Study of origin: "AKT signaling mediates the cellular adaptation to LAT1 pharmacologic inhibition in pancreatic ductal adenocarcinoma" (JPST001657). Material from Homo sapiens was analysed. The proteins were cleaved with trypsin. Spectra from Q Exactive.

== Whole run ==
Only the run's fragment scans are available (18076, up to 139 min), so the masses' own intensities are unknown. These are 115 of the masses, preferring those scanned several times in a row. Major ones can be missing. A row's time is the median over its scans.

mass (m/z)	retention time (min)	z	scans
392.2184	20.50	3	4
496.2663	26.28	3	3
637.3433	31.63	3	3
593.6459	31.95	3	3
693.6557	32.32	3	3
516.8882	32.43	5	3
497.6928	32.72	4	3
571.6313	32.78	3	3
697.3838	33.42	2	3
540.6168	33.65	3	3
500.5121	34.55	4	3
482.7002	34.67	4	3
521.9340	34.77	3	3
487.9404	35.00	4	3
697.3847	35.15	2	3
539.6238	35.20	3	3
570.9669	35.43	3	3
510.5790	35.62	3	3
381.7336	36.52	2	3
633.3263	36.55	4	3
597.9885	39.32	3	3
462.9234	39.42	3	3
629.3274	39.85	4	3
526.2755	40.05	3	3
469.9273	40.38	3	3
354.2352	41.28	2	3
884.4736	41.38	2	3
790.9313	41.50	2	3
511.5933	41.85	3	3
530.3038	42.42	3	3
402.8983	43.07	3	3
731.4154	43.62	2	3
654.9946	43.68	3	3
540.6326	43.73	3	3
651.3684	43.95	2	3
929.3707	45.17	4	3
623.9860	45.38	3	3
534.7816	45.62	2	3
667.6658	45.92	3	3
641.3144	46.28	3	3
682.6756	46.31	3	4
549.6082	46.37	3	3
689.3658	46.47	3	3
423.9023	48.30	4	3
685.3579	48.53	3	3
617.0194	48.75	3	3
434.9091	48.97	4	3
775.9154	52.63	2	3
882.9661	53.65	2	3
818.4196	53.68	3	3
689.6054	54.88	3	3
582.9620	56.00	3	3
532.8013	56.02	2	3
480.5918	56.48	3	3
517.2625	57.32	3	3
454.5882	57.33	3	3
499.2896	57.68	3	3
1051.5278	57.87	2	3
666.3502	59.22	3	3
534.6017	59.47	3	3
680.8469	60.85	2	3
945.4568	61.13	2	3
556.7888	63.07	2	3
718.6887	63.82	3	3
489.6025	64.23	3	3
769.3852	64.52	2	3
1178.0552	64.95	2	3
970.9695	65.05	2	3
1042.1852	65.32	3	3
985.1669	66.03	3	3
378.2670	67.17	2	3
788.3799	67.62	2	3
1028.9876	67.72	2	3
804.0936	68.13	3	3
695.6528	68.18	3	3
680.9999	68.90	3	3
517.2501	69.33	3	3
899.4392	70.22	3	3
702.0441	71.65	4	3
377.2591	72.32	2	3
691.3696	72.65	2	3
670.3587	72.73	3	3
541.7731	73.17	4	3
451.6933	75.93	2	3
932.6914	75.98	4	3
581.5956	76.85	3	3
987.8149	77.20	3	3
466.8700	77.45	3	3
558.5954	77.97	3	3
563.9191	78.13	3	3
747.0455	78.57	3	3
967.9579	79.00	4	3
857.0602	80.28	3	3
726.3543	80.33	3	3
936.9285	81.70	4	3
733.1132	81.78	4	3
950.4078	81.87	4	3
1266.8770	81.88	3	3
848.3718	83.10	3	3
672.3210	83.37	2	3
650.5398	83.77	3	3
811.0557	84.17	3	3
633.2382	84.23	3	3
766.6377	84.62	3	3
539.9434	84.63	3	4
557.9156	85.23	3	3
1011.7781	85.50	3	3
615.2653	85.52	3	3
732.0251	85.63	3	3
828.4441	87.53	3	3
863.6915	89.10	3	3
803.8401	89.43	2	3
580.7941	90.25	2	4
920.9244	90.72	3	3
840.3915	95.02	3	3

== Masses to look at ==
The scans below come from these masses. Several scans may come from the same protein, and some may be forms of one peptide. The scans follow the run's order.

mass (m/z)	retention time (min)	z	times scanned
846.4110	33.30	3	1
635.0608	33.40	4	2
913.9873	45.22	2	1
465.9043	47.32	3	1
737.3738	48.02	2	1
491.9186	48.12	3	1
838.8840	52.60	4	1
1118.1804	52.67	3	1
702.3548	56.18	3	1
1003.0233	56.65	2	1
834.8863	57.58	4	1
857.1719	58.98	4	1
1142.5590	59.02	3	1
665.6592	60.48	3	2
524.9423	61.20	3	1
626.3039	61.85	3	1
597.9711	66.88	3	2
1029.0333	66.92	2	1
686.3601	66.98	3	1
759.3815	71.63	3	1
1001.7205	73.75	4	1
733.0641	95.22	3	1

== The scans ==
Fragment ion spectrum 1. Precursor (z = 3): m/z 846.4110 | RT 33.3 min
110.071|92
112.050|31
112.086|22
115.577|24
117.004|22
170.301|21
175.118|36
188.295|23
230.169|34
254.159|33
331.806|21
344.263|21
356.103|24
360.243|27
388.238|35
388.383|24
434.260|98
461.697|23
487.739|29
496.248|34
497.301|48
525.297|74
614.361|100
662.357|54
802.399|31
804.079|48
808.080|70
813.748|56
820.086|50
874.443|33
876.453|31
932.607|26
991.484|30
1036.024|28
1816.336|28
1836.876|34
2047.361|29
Shortlist:
#1 [TMT6plex]-GTHHSQNPSPGSSS[Phospho]PRPSVVGR | 0.75
#2 [TMT6plex]-GTHHSQNPS[Phospho]PGSSSPRPSVVGR | 0.05
These differ only in where the modification sits.
Annotation for the first candidate: 175.118 y1, 614.361 y6, 434.260 y8++, 388.238 b2, 525.297 b3, 662.357 b4, 991.484 b7, 496.248 b7++, 487.739 b7-NH3++, 360.243 a2, 497.301 a3, 813.748 precursor-H3PO4+++, 254.159 internal PR, 110.071 imm. H, 112.086 imm. R-NH3, 230.169 cleaved tag

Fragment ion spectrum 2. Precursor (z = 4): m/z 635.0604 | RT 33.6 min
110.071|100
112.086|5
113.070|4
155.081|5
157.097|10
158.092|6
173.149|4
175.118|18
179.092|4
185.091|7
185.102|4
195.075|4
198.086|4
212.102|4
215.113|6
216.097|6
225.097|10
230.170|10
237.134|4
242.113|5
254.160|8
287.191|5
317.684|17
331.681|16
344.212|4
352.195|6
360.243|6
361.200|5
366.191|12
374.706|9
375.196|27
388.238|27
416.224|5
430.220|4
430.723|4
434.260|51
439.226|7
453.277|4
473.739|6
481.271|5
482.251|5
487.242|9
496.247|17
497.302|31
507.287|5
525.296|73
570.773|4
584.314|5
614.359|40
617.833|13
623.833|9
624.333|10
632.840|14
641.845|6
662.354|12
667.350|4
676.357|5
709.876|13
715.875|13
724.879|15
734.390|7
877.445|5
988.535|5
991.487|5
Shortlist:
#1 [TMT6plex]-GTHHSQNPSPGSSS[Phospho]PRPSVVGR | 0.90
Annotation: 175.118 y1, 614.359 y6, 434.260 y8++, 287.191 b1, 388.238 b2, 525.296 b3, 662.354 b4, 331.681 b4++, 375.196 b5++, 877.445 b6, 439.226 b6++, 991.487 b7, 496.247 b7++, 158.092 y1-NH3, 215.113 y2-NH3, 584.314 y12-H3PO4++, 632.840 y13-H3PO4++, 676.357 y14-H3PO4++, 724.879 y15-H3PO4++, 507.287 b3-H2O, 366.191 b5-H2O++, 430.220 b6-H2O++, 487.242 b7-H2O++, 360.243 a2, 497.302 a3, 155.081 internal PG, 157.097 internal VG, 185.091 internal PS, 198.086 internal SQ-H2O, 212.102 internal NP, 216.097 internal SQ, 225.097 internal HS, 242.113 internal SPG, 254.160 internal PR, 110.071 imm. H, 112.086 imm. R-NH3, 230.170 cleaved tag

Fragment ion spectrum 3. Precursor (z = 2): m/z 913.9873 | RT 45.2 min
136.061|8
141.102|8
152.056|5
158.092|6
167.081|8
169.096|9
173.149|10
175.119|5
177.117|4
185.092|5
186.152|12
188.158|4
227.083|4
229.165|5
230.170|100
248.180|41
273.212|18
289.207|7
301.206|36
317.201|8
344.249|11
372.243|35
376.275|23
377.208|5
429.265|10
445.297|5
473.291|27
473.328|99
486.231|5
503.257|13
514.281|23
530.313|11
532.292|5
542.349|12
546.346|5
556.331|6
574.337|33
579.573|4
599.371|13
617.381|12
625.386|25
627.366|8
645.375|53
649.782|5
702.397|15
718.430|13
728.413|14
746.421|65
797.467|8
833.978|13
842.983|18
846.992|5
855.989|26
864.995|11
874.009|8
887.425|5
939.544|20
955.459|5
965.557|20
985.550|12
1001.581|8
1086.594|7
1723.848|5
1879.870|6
Shortlist:
#1 [TMT6plex]-AATTATPAATTS[Phospho]PK[TMT6plex] | 0.95
Annotation: 376.275 y1, 473.328 y2, 301.206 b1, 372.243 b2, 473.291 b3, 574.337 b4, 645.375 b5, 746.421 b6, 985.550 b9, 1086.594 b10, 542.349 y3-H3PO4, 556.331 b4-H2O, 627.366 b5-H2O, 728.413 b6-H2O, 273.212 a1, 344.249 a2, 445.297 a3, 546.346 a4, 617.381 a5, 718.430 a6, 864.995 precursor-H3PO4++, 141.102 internal PA-CO, 169.096 internal PA, 230.170 cleaved tag

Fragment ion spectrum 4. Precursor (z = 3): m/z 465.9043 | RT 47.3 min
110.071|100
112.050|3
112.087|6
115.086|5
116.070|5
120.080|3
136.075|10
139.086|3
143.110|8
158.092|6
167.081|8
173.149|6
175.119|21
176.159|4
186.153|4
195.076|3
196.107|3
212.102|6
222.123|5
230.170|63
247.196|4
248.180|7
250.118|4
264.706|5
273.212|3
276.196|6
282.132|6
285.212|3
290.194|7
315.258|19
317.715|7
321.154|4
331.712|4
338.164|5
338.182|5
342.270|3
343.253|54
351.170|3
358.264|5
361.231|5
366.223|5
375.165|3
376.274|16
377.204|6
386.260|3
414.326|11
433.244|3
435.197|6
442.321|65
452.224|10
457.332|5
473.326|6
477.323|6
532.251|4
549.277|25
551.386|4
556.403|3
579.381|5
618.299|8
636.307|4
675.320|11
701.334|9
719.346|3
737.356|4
Shortlist:
#1 [TMT6plex]-LVHT[Phospho]SPNYR | 0.90
#2 [TMT6plex]-LVHTS[Phospho]PNYR | 0.05
These differ only in where the modification sits.
Annotation for the first candidate: 175.119 y1, 338.182 y2, 452.224 y3, 549.277 y4, 636.307 y5, 343.253 b1, 442.321 b2, 579.381 b3, 290.194 b3++, 158.092 y1-NH3, 321.154 y2-NH3, 435.197 y3-NH3, 532.251 y4-NH3, 618.299 y5-H2O, 719.346 y6-H3PO4, 331.712 b4-H3PO4++, 315.258 a1, 414.326 a2, 551.386 a3, 433.244 precursor-H3PO4+++, 212.102 internal PN, 375.165 internal PNY, 110.071 imm. H, 112.087 imm. R-NH3, 136.075 imm. Y, 230.170 cleaved tag

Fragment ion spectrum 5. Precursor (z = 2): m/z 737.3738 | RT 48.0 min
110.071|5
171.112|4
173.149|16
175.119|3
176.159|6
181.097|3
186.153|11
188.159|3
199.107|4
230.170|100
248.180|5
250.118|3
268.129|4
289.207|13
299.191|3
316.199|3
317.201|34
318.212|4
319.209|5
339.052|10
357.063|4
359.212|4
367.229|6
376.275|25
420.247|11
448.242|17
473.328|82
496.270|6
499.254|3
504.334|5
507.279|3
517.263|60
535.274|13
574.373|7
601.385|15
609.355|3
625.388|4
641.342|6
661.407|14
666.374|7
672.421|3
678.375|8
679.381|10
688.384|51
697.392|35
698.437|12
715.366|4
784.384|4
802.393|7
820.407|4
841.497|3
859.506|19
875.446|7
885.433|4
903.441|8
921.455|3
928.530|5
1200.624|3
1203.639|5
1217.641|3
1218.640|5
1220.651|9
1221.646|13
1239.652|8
Shortlist:
#1 [TMT6plex]-SMS[Phospho]PTSTPK[TMT6plex] | 0.90
#2 [TMT6plex]-SMSPT[Phospho]STPK[TMT6plex] | 0.05
These differ only in where the modification sits.
Annotation for the first candidate: 376.275 y1, 473.328 y2, 574.373 y3, 661.407 y4, 859.506 y6, 317.201 b1, 448.242 b2, 841.497 y6-H2O, 928.530 y7-H3PO4, 517.263 b3-H3PO4, 715.366 b5-H3PO4, 802.393 b6-H3PO4, 903.441 b7-H3PO4, 289.207 a1, 420.247 a2, 688.384 precursor-H3PO4++, 171.112 internal PT-CO, 181.097 internal PT-H2O, 199.107 internal PT, 230.170 cleaved tag

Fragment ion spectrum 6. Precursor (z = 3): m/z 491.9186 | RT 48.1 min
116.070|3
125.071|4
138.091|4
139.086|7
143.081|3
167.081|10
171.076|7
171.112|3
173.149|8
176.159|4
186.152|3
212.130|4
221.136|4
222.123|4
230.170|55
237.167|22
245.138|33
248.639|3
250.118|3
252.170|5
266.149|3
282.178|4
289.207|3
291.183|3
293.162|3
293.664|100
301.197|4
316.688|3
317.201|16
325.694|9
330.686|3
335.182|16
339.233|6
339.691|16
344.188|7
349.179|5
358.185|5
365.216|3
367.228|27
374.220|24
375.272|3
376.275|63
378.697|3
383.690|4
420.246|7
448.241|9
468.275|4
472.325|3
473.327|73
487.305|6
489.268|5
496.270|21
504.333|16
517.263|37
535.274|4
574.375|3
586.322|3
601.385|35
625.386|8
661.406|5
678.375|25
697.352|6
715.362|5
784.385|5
The same neutral mass as scan 5, in a different charge state and at about the same time. Shared peaks include that scan's b1, b2, y1, y2, y3 and y4.
Shortlist:
#1 [TMT6plex]-SMS[Phospho]PTSTPK[TMT6plex] | 0.70
#2 [TMT6plex]-SMSPT[Phospho]STPK[TMT6plex] | 0.30
These differ only in where the modification sits.
Annotation for the first candidate: 376.275 y1, 473.327 y2, 237.167 y2++, 574.375 y3, 661.406 y4, 317.201 b1, 448.241 b2, 517.263 b3-H3PO4, 715.362 b5-H3PO4, 289.207 a1, 420.246 a2, 230.170 cleaved tag

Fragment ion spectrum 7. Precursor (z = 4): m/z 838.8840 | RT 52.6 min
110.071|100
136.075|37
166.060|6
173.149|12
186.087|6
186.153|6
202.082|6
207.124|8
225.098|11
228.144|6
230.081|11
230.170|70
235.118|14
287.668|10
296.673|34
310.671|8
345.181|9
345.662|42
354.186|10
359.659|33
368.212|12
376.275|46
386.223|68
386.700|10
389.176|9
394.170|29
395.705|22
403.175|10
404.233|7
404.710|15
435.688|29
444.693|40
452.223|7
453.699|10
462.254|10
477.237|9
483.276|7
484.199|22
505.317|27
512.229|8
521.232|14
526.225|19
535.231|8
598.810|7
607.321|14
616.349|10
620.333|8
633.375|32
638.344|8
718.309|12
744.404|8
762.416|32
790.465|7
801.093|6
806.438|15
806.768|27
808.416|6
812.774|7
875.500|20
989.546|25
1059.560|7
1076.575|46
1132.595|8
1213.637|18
Shortlist:
#1 [TMT6plex]-SS[Phospho]PHSTYYM[Oxidation]GQSSSGGSIHSNLEQEK[TMT6plex] | 0.65
#2 [TMT6plex]-S[Phospho]SPHSTYYM[Oxidation]GQSSSGGSIHSNLEQEK[TMT6plex] | 0.30
These differ only in where the modification sits.
Annotation for the first candidate: 376.275 y1, 505.317 y2, 633.375 y3, 762.416 y4, 875.500 y5, 989.546 y6, 1076.575 y7, 1213.637 y8, 607.321 y8++, 484.199 b2, 718.309 b4, 359.659 b4++, 403.175 b5++, 453.699 b6++, 535.231 b7++, 616.349 y3-NH3, 744.404 y4-H2O, 598.810 y8-NH3++, 386.223 b2-H3PO4, 483.276 b3-H3PO4, 620.333 b4-H3PO4, 310.671 b4-H3PO4++, 354.186 b5-H3PO4++, 394.170 b5-H2O++, 808.416 b6-H3PO4, 404.710 b6-H3PO4++, 444.693 b6-H2O++, 526.225 b7-H2O++, 186.087 internal GQ, 202.082 internal SN, 207.124 internal PH-CO, 225.098 internal HS, 235.118 internal PH, 452.223 internal IHSN, 110.071 imm. H, 136.075 imm. Y, 230.170 cleaved tag

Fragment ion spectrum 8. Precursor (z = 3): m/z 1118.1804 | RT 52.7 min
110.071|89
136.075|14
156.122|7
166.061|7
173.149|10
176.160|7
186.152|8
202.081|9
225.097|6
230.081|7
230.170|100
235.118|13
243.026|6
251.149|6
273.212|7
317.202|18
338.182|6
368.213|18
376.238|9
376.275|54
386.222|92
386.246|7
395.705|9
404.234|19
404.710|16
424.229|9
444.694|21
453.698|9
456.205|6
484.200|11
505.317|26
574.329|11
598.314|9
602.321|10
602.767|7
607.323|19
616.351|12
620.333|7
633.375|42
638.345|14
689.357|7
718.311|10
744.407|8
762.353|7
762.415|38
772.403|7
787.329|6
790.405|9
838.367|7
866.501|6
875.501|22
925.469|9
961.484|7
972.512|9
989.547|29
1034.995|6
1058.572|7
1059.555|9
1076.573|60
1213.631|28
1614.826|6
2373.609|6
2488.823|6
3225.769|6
Shortlist:
#1 [TMT6plex]-SS[Phospho]PHSTYYM[Oxidation]GQSSSGGSIHSNLEQEK[TMT6plex] | 0.50
#2 [TMT6plex]-SSPHS[Phospho]TYYM[Oxidation]GQSSSGGSIHSNLEQEK[TMT6plex] | 0.40
#3 [TMT6plex]-SSPHST[Phospho]YYM[Oxidation]GQSSSGGSIHSNLEQEK[TMT6plex] | 0.10
These differ only in where the modification sits.
Annotation for the first candidate: 376.275 y1, 505.317 y2, 633.375 y3, 762.415 y4, 875.501 y5, 989.547 y6, 1076.573 y7, 1213.631 y8, 607.323 y8++, 1614.826 y13, 317.202 b1, 484.200 b2, 718.311 b4, 453.698 b6++, 616.351 y3-NH3, 744.407 y4-H2O, 972.512 y6-NH3, 1058.572 y7-H2O, 1059.555 y7-NH3, 598.314 y8-H2O++, 386.222 b2-H3PO4, 620.333 b4-H3PO4, 787.329 b5-H2O, 404.710 b6-H3PO4++, 444.694 b6-H2O++, 456.205 a2, 202.081 internal SN, 225.097 internal HS, 235.118 internal PH, 251.149 internal IH, 338.182 internal SIH, 110.071 imm. H, 136.075 imm. Y, 230.170 cleaved tag

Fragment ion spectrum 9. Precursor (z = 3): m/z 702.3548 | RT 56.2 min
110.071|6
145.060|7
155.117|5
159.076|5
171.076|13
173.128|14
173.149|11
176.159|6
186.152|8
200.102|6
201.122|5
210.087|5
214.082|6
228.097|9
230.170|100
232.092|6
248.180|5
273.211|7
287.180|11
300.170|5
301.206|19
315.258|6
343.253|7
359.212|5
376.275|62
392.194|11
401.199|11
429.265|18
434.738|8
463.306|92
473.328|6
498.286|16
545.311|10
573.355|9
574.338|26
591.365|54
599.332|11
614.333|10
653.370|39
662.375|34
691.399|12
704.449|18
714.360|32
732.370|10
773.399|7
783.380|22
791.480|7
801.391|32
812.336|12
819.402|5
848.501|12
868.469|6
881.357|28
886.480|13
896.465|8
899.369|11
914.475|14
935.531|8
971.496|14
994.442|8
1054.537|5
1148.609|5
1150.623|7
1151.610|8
Shortlist:
#1 [TMT6plex]-AQS[Phospho]TDSLGTSGSLQSK[TMT6plex] | 0.90
#2 [TMT6plex]-AQST[Phospho]DSLGTSGSLQSK[TMT6plex] | 0.10
These differ only in where the modification sits.
Annotation for the first candidate: 376.275 y1, 463.306 y2, 591.365 y3, 704.449 y4, 791.480 y5, 848.501 y6, 935.531 y7, 301.206 b1, 429.265 b2, 812.336 b5, 899.369 b6, 573.355 y3-H2O, 574.338 y3-NH3, 287.180 y3-H2O++, 498.286 b3-H3PO4, 599.332 b4-H3PO4, 714.360 b5-H3PO4, 801.391 b6-H3PO4, 881.357 b6-H2O, 914.475 b7-H3PO4, 994.442 b7-H2O, 971.496 b8-H3PO4, 273.211 a1, 145.060 internal SG, 159.076 internal GT, 173.128 internal SL-CO, 201.122 internal SL, 214.082 internal SGS-H2O, 232.092 internal SGS, 230.170 cleaved tag

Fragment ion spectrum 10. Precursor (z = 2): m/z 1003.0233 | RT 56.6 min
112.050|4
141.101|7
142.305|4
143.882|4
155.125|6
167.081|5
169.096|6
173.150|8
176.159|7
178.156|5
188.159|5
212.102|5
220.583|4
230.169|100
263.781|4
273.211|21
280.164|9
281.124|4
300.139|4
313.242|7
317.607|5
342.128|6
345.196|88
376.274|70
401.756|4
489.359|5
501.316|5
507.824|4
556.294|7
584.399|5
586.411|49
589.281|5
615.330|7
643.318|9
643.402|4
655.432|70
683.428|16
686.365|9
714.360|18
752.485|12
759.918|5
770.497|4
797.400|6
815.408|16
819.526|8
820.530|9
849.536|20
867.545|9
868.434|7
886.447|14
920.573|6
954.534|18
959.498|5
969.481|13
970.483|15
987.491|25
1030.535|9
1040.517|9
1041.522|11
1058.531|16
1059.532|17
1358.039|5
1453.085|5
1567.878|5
Shortlist:
#1 [TMT6plex]-DPNSATATAPPS[Phospho]PLK[TMT6plex] | 0.99
Annotation: 376.274 y1, 489.359 y2, 586.411 y3, 345.196 b1, 556.294 b3, 643.318 b4, 714.360 b5, 815.408 b6, 886.447 b7, 987.491 b8, 1058.531 b9, 655.432 y4-H3PO4, 752.485 y5-H3PO4, 849.536 y6-H3PO4, 920.573 y7-H3PO4, 797.400 b6-H2O, 868.434 b7-H2O, 969.481 b8-H2O, 1040.517 b9-H2O, 615.330 a4, 686.365 a5, 959.498 a8, 1030.535 a9, 141.101 internal AP-CO, 169.096 internal AP, 212.102 internal PN, 230.169 cleaved tag, 970.483 b8-H2O isotope, 1041.522 b9-H2O isotope, 1059.532 b9 isotope

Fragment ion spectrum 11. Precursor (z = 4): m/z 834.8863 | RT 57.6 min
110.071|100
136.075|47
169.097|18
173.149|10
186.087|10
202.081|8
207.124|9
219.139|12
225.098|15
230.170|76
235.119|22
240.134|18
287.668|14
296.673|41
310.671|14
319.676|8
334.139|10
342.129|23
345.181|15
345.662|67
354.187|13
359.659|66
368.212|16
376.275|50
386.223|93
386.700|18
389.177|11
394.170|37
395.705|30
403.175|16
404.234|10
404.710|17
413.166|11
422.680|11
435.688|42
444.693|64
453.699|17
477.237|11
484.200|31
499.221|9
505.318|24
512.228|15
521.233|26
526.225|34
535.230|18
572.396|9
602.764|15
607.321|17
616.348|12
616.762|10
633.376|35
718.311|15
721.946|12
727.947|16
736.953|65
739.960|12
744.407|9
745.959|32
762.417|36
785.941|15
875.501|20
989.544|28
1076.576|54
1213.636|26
Shortlist:
#1 [TMT6plex]-SS[Phospho]PHSTYYMGQSSSGGSIHSNLEQEK[TMT6plex] | 0.70
#2 [TMT6plex]-S[Phospho]SPHSTYYMGQSSSGGSIHSNLEQEK[TMT6plex] | 0.30
These differ only in where the modification sits.
Annotation for the first candidate: 376.275 y1, 505.318 y2, 633.376 y3, 762.417 y4, 875.501 y5, 989.544 y6, 1076.576 y7, 1213.636 y8, 607.321 y8++, 484.200 b2, 718.311 b4, 359.659 b4++, 403.175 b5++, 453.699 b6++, 535.230 b7++, 616.762 b8++, 616.348 y3-NH3, 744.407 y4-H2O, 386.223 b2-H3PO4, 310.671 b4-H3PO4++, 354.187 b5-H3PO4++, 394.170 b5-H2O++, 404.710 b6-H3PO4++, 444.693 b6-H2O++, 526.225 b7-H2O++, 186.087 internal GQ, 202.081 internal SN, 207.124 internal PH-CO, 225.098 internal HS, 235.119 internal PH, 110.071 imm. H, 136.075 imm. Y, 230.170 cleaved tag

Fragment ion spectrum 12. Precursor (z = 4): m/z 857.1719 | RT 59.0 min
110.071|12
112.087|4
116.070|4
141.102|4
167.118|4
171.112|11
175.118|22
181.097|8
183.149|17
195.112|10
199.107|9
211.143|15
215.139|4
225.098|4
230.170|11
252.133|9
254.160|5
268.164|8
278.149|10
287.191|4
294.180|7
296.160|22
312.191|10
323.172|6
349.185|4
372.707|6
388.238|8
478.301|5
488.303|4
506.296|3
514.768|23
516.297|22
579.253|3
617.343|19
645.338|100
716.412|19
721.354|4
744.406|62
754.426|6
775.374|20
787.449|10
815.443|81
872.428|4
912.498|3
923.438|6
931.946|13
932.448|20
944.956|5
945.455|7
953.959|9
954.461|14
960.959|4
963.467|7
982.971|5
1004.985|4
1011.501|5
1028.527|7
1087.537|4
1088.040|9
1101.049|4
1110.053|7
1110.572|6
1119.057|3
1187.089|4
Shortlist:
#1 [TMT6plex]-GTQEVAPPTPLTPTSHTANTS[Phospho]PRPVSGMER | 0.60
#2 [TMT6plex]-GTQEVAPPTPLTPTS[Phospho]HTANTSPRPVSGMER | 0.10
#3 [TMT6plex]-GTQEVAPPTPLTPT[Phospho]SHTANTSPRPVSGMER | 0.05
#4 [TMT6plex]-GTQEVAPPTPLTPTSHT[Phospho]ANTSPRPVSGMER | 0.05
These differ only in where the modification sits.
Annotation for the first candidate: 175.118 y1, 579.253 y5, 775.374 y7, 1028.527 y9, 514.768 y9++, 287.191 b1, 388.238 b2, 516.297 b3, 645.338 b4, 744.406 b5, 815.443 b6, 912.498 b7, 1011.501 y9-NH3, 953.959 y18-H3PO4++, 488.303 a3, 617.343 a4, 716.412 a5, 787.449 a6, 167.118 internal PP-CO, 171.112 internal VA, 181.097 internal PT-H2O, 183.149 internal PL-CO, 195.112 internal PP, 199.107 internal PT, 211.143 internal PL, 215.139 internal LT, 225.098 internal SH, 254.160 internal PR, 268.164 internal VAP, 278.149 internal PPT-H2O, 294.180 internal TPL-H2O, 296.160 internal PPT, 312.191 internal TPL, 506.296 internal PPTPL, 110.071 imm. H, 112.087 imm. R-NH3, 230.170 cleaved tag, 954.461 y18-H3PO4++ isotope

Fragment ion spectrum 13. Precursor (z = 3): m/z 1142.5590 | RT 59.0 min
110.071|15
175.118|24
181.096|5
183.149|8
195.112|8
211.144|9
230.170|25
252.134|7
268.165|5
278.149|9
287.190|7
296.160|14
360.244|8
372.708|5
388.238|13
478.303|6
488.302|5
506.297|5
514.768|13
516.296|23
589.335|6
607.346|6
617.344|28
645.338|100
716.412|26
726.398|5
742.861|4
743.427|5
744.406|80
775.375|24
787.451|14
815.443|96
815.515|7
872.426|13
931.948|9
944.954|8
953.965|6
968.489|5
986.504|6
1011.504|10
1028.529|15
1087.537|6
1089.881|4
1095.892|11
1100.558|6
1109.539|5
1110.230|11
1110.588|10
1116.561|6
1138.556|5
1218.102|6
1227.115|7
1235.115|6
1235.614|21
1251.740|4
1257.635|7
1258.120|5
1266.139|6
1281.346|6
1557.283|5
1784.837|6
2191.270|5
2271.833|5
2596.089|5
Shortlist:
#1 [TMT6plex]-GTQEVAPPTPLTPTSHTANTS[Phospho]PRPVSGMER | 0.85
Annotation: 175.118 y1, 775.375 y7, 1028.529 y9, 514.768 y9++, 287.190 b1, 388.238 b2, 516.296 b3, 645.338 b4, 744.406 b5, 815.443 b6, 1110.588 b9, 1011.504 y9-NH3, 742.861 y14-H3PO4++, 953.965 y18-H3PO4++, 726.398 b5-H2O, 360.244 a2, 488.302 a3, 617.344 a4, 716.412 a5, 787.451 a6, 183.149 internal PL-CO, 195.112 internal PP, 211.144 internal PL, 268.165 internal VAP, 278.149 internal PPT-H2O, 296.160 internal PPT, 506.297 internal PPTPL, 607.346 internal PPTPLT, 110.071 imm. H, 230.170 cleaved tag

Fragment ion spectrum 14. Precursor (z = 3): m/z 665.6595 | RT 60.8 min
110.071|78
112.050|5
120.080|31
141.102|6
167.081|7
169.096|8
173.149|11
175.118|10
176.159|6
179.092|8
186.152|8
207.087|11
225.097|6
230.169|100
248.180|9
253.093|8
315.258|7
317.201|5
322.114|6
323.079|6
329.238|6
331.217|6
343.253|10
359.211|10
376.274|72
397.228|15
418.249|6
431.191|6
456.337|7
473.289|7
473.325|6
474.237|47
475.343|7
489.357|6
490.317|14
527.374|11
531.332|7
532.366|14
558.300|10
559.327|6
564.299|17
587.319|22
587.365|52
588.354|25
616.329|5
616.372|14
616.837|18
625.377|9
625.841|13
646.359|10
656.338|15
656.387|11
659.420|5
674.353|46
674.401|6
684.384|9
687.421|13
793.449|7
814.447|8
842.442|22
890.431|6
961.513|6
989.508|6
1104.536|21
Shortlist:
#1 [TMT6plex]-EDLSPAFDHS[Phospho]PNK[TMT6plex] | 0.99
Annotation: 376.274 y1, 490.317 y2, 587.365 y3, 359.211 b1, 474.237 b2, 587.319 b3, 674.353 b4, 842.442 b6, 989.508 b7, 1104.536 b8, 473.289 y2-NH3, 656.387 y4-H3PO4, 793.449 y5-H3PO4, 397.228 y5-H3PO4++, 656.338 b4-H2O, 331.217 a1, 559.327 a3, 646.359 a4, 814.447 a6, 961.513 a7, 141.102 internal PA-CO, 169.096 internal PA, 225.097 internal DH-CO, 253.093 internal DH, 431.191 internal PAFD, 110.071 imm. H, 120.080 imm. F, 230.169 cleaved tag

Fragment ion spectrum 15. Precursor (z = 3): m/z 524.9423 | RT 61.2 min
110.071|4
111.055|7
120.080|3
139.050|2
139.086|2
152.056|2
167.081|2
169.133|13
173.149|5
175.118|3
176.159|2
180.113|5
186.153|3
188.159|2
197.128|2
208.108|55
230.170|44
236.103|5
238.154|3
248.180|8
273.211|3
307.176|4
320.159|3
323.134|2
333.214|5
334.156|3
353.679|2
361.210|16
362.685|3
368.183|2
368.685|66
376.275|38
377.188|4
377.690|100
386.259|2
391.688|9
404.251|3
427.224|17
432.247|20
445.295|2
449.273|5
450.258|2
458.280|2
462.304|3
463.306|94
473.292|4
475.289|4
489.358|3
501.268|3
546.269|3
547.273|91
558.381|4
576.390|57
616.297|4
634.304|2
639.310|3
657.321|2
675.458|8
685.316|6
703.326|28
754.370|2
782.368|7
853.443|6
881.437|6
Shortlist: unidentified

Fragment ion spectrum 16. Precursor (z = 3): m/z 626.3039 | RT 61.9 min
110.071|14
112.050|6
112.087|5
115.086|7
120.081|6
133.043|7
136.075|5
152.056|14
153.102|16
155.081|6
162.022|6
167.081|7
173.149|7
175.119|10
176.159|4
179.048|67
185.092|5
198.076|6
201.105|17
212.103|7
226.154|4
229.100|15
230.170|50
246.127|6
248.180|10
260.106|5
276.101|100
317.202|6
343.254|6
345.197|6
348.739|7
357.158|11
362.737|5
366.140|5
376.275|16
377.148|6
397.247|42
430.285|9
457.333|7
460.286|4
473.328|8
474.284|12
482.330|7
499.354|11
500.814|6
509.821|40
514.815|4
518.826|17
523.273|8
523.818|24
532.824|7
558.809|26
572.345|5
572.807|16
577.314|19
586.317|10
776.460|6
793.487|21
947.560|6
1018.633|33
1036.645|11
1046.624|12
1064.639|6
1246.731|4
Shortlist: unknown

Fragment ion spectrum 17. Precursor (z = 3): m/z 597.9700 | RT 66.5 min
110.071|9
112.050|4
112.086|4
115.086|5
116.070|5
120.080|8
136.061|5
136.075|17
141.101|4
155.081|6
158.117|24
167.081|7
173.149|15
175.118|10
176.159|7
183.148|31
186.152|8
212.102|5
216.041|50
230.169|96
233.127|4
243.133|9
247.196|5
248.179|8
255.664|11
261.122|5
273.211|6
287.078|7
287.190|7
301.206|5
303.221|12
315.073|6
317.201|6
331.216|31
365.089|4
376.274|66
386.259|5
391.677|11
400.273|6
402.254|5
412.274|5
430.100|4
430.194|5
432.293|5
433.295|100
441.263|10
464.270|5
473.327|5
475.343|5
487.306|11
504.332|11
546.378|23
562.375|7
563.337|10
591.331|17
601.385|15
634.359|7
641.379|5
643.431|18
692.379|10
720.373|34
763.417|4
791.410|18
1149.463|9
Shortlist:
#1 [TMT6plex]-TPYEAY[Phospho]DPIGK[TMT6plex] | 0.99
Annotation: 376.274 y1, 433.295 y2, 546.378 y3, 643.431 y4, 331.216 b1, 591.331 b3, 720.373 b4, 791.410 b5, 1149.463 b7, 303.221 a1, 400.273 a2, 563.337 a3, 692.379 a4, 763.417 a5, 233.127 internal PY-CO, 261.122 internal PY, 287.078 internal AY[Phospho]-CO, 315.073 internal AY[Phospho], 430.100 internal AY[Phospho]D, 136.075 imm. Y, 216.041 imm. Y(ph), 230.169 cleaved tag

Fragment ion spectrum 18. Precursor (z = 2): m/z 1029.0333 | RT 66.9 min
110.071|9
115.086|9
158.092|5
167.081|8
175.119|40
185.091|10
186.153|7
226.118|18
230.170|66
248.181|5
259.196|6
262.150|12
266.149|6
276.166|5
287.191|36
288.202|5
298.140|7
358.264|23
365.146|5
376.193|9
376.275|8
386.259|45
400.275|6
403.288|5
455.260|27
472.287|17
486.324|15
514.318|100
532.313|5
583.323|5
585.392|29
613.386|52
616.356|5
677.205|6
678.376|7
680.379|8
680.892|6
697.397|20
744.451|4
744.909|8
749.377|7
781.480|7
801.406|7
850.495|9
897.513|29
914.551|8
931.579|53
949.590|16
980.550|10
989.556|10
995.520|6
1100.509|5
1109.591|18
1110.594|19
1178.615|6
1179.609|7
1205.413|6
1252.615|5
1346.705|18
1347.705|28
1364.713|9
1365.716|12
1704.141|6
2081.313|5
Shortlist:
#1 [TMT6plex]-GVQVPAS[Phospho]PDTVPQPSLR | 0.99
Annotation: 175.119 y1, 288.202 y2, 472.287 y4, 697.397 y6, 897.513 y8, 1109.591 y10, 287.191 b1, 386.259 b2, 514.318 b3, 613.386 b4, 781.480 b6, 158.092 y1-NH3, 455.260 y4-NH3, 583.323 y5-NH3, 995.520 y9-NH3, 1178.615 y11-H3PO4, 1346.705 y13-H3PO4, 850.495 b7-H3PO4, 259.196 a1, 358.264 a2, 486.324 a3, 585.392 a4, 167.081 internal PS-H2O, 185.091 internal PS, 226.118 internal PQ, 230.170 cleaved tag, 1110.594 y10 isotope, 1179.609 y11-H3PO4 isotope, 1347.705 y13-H3PO4 isotope

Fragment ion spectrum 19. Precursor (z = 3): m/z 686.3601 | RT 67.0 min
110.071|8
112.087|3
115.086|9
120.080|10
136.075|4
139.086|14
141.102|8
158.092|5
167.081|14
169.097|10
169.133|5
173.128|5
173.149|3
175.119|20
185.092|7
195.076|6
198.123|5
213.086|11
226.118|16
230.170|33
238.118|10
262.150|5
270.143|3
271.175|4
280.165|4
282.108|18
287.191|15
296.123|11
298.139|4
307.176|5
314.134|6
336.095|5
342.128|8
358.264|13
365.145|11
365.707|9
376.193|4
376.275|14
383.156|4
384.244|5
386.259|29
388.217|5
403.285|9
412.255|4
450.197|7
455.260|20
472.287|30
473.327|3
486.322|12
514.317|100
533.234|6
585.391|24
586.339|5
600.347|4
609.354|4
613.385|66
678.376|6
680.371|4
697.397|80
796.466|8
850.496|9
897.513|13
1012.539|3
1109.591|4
The same neutral mass as scan 18, in a different charge state and at about the same time. Recurring here: that scan's b2, b3, b4, y1, y4, y6, y8 and y10.
Shortlist:
#1 [TMT6plex]-GVQVPAS[Phospho]PDTVPQPSLR | 0.99
Annotation: 175.119 y1, 472.287 y4, 600.347 y5, 697.397 y6, 796.466 y7, 897.513 y8, 1012.539 y9, 1109.591 y10, 287.191 b1, 386.259 b2, 514.317 b3, 613.385 b4, 158.092 y1-NH3, 271.175 y2-NH3, 455.260 y4-NH3, 680.371 y6-NH3, 850.496 b7-H3PO4, 358.264 a2, 486.322 a3, 585.391 a4, 141.102 internal PA-CO, 167.081 internal PS-H2O, 169.097 internal PA, 185.092 internal PS, 198.123 internal PQ-CO, 213.086 internal PD, 226.118 internal PQ, 296.123 internal PDT-H2O, 314.134 internal PDT, 336.095 internal PAS[Phospho], 112.087 imm. R-NH3, 230.170 cleaved tag

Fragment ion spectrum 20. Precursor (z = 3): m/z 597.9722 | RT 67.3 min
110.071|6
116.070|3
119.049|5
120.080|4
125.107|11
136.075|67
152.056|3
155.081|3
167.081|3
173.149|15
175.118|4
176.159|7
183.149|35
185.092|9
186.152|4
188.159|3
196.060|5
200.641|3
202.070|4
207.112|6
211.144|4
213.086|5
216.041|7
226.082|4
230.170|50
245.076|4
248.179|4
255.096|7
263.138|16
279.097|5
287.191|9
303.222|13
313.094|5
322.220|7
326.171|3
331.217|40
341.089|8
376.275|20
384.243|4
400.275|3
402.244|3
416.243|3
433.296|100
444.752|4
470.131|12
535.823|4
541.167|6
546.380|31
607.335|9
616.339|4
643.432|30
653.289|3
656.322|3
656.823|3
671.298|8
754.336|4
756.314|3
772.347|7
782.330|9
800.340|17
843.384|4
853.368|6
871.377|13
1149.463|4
Same precursor as scan 17. A modification may sit on another residue here, which would move the fragments between the two sites. The peaks in common include scan 17's b1, b7, y1, y2, y3 and y4.
Shortlist:
#1 [TMT6plex]-TPY[Phospho]EAYDPIGK[TMT6plex] | 0.99
Annotation: 376.275 y1, 433.296 y2, 546.380 y3, 643.432 y4, 322.220 y4++, 331.217 b1, 671.298 b3, 800.340 b4, 871.377 b5, 1149.463 b7, 653.289 b3-H2O, 782.330 b4-H2O, 853.368 b5-H2O, 303.222 a1, 400.275 a2, 772.347 a4, 843.384 a5, 183.149 internal PI-CO, 185.092 internal DP-CO, 211.144 internal PI, 213.086 internal DP, 279.097 internal YD, 313.094 internal PY[Phospho]-CO, 326.171 internal DPI, 341.089 internal PY[Phospho], 470.131 internal PY[Phospho]E, 541.167 internal PY[Phospho]EA, 136.075 imm. Y, 216.041 imm. Y(ph), 230.170 cleaved tag

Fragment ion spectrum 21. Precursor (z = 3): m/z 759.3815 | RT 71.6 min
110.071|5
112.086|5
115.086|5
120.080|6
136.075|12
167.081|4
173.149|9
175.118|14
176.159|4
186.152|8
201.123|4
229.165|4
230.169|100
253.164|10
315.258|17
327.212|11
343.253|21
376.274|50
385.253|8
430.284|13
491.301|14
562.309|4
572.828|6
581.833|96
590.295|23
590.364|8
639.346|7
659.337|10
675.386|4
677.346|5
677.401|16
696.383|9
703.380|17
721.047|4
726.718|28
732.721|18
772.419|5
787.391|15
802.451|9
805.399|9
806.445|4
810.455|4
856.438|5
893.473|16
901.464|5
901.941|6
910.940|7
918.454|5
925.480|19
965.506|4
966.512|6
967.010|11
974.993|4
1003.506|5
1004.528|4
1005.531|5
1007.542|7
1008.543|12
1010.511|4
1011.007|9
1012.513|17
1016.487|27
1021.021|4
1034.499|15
Shortlist:
#1 [TMT6plex]-LSC[Carbamidomethyl]S[Phospho]LEDLRSESVDK[TMT6plex] | 0.95
Annotation: 376.274 y1, 491.301 y2, 590.364 y3, 677.401 y4, 806.445 y5, 893.473 y6, 581.833 y8++, 639.346 y9++, 343.253 b1, 430.284 b2, 572.828 y8-H2O++, 918.454 y14-H3PO4++, 659.337 b4-H3PO4, 772.419 b5-H3PO4, 901.464 b6-H3PO4, 1016.487 b7-H3PO4, 901.941 b14-H3PO4++, 315.258 a1, 726.718 precursor-H3PO4+++, 112.086 imm. R-NH3, 230.169 cleaved tag

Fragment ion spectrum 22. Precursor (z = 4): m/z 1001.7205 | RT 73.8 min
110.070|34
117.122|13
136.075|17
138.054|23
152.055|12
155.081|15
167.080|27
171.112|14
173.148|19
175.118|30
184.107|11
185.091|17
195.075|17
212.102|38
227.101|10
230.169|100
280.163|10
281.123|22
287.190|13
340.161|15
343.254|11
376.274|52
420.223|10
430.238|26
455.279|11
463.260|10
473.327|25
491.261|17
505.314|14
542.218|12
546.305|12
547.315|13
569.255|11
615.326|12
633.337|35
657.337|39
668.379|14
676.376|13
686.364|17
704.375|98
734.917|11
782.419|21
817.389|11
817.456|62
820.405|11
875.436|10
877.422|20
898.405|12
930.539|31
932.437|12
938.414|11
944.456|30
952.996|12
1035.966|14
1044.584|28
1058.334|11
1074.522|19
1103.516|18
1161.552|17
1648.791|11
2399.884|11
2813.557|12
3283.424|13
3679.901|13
Shortlist:
#1 [TMT6plex]-GPASDYGPEPT[Phospho]PPGPAAPAGTDTTSQLSYENYEK[TMT6plex] | 0.65
#2 [TMT6plex]-GPASDYGPEPTPPGPAAPAGTDTTS[Phospho]QLSYENYEK[TMT6plex] | 0.05
#3 [TMT6plex]-GPASDYGPEPTPPGPAAPAGT[Phospho]DTTSQLSYENYEK[TMT6plex] | 0.05
#4 [TMT6plex]-GPASDYGPEPTPPGPAAPAGTDT[Phospho]TSQLSYENYEK[TMT6plex] | 0.05
These differ only in where the modification sits.
Annotation for the first candidate: 376.274 y1, 505.314 y2, 668.379 y3, 782.419 y4, 1074.522 y6, 1161.552 y7, 287.190 b1, 455.279 b3, 657.337 b5, 820.405 b6, 877.422 b7, 1103.516 b9, 136.075 imm. Y, 230.169 cleaved tag

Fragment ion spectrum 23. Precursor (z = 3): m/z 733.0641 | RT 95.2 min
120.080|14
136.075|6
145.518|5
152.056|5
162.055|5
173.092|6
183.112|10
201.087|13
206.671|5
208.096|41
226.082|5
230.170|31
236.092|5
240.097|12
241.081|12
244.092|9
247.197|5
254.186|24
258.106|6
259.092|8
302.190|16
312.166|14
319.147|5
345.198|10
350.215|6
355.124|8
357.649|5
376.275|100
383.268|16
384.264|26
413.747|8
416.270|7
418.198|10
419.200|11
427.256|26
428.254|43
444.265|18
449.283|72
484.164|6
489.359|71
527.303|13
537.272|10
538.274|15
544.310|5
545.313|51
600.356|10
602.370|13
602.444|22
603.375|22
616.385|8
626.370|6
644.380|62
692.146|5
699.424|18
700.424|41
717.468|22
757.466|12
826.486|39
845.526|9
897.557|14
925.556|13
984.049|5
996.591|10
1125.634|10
Shortlist:
#1 [TMT6plex]-DVTVLS[Phospho]VAEEQDLLK[TMT6plex] | 0.99
Annotation: 376.275 y1, 489.359 y2, 602.444 y3, 717.468 y4, 845.526 y5, 345.198 b1, 444.265 b2, 545.313 b3, 644.380 b4, 757.466 b5, 527.303 b3-H2O, 626.370 b4-H2O, 826.486 b6-H3PO4, 925.556 b7-H3PO4, 996.591 b8-H3PO4, 1125.634 b9-H3PO4, 416.270 a2, 616.385 a4, 173.092 internal AE-CO, 201.087 internal AE, 240.097 internal EQ-H2O, 241.081 internal EE-H2O, 244.092 internal QD, 258.106 internal EQ, 259.092 internal EE, 230.170 cleaved tag

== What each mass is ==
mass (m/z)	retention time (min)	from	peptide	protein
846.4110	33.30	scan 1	[TMT6plex]-GTHHSQNPSPGSSS[Phospho]PRPSVVGR (uncertain)	RTTN (or a close relative), if the peptide is right
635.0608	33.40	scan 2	[TMT6plex]-GTHHSQNPSPGSSS[Phospho]PRPSVVGR	RTTN (or a close relative)
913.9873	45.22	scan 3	[TMT6plex]-AATTATPAATTS[Phospho]PK[TMT6plex]	RREB1
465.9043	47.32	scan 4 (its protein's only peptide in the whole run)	[TMT6plex]-LVHT[Phospho]SPNYR (site uncertain)	HERC1 (rests on one peptide)
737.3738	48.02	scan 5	[TMT6plex]-SMS[Phospho]PTSTPK[TMT6plex] (site uncertain)	PCF11
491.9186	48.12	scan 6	[TMT6plex]-SMS[Phospho]PTSTPK[TMT6plex] (site uncertain)	PCF11
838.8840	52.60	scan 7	[TMT6plex]-SS[Phospho]PHSTYYM[Oxidation]GQSSSGGSIHSNLEQEK[TMT6plex] (site uncertain)	KIDINS220
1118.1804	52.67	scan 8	[TMT6plex]-SS[Phospho]PHSTYYM[Oxidation]GQSSSGGSIHSNLEQEK[TMT6plex] (site uncertain)	KIDINS220
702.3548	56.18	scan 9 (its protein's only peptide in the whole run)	[TMT6plex]-AQS[Phospho]TDSLGTSGSLQSK[TMT6plex] (site uncertain)	RABEP1 (rests on one peptide)
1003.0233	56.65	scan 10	[TMT6plex]-DPNSATATAPPS[Phospho]PLK[TMT6plex]	RREB1
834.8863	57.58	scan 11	[TMT6plex]-SS[Phospho]PHSTYYMGQSSSGGSIHSNLEQEK[TMT6plex] (site uncertain)	KIDINS220
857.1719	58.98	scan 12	[TMT6plex]-GTQEVAPPTPLTPTSHTANTS[Phospho]PRPVSGMER (uncertain)	CSNK1D, if the peptide is right
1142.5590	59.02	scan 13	[TMT6plex]-GTQEVAPPTPLTPTSHTANTS[Phospho]PRPVSGMER	CSNK1D
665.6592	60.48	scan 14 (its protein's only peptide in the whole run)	[TMT6plex]-EDLSPAFDHS[Phospho]PNK[TMT6plex]	PTPN2 (rests on one peptide)
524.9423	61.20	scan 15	unknown	-
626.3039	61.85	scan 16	unknown	-
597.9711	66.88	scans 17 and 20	[TMT6plex]-TPY[Phospho]EAYDPIGK[TMT6plex]	KIRREL1
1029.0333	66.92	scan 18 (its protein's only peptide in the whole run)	[TMT6plex]-GVQVPAS[Phospho]PDTVPQPSLR	JADE3 (rests on one peptide)
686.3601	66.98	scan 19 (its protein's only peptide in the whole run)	[TMT6plex]-GVQVPAS[Phospho]PDTVPQPSLR	JADE3 (rests on one peptide)
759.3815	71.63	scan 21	[TMT6plex]-LSC[Carbamidomethyl]S[Phospho]LEDLRSESVDK[TMT6plex]	PPFIBP2
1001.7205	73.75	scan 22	[TMT6plex]-GPASDYGPEPT[Phospho]PPGPAAPAGTDTTSQLSYENYEK[TMT6plex] (site uncertain)	KIRREL1
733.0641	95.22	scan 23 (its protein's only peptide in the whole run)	[TMT6plex]-DVTVLS[Phospho]VAEEQDLLK[TMT6plex]	ZNF638 (rests on one peptide)

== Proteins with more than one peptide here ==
- Scans 3 and 10: 2 peptides of Ras-responsive element-binding protein 1 (RREB1, Q92766). These scans cover residues 150-164 and 1111-1124 of its 1687 residues.
- Scans 17, 20 and 22: 2 peptides of Kin of IRRE-like protein 1 (KIRREL1, Q96J84). These scans cover residues 656-689 and 719-729 of its 757 residues.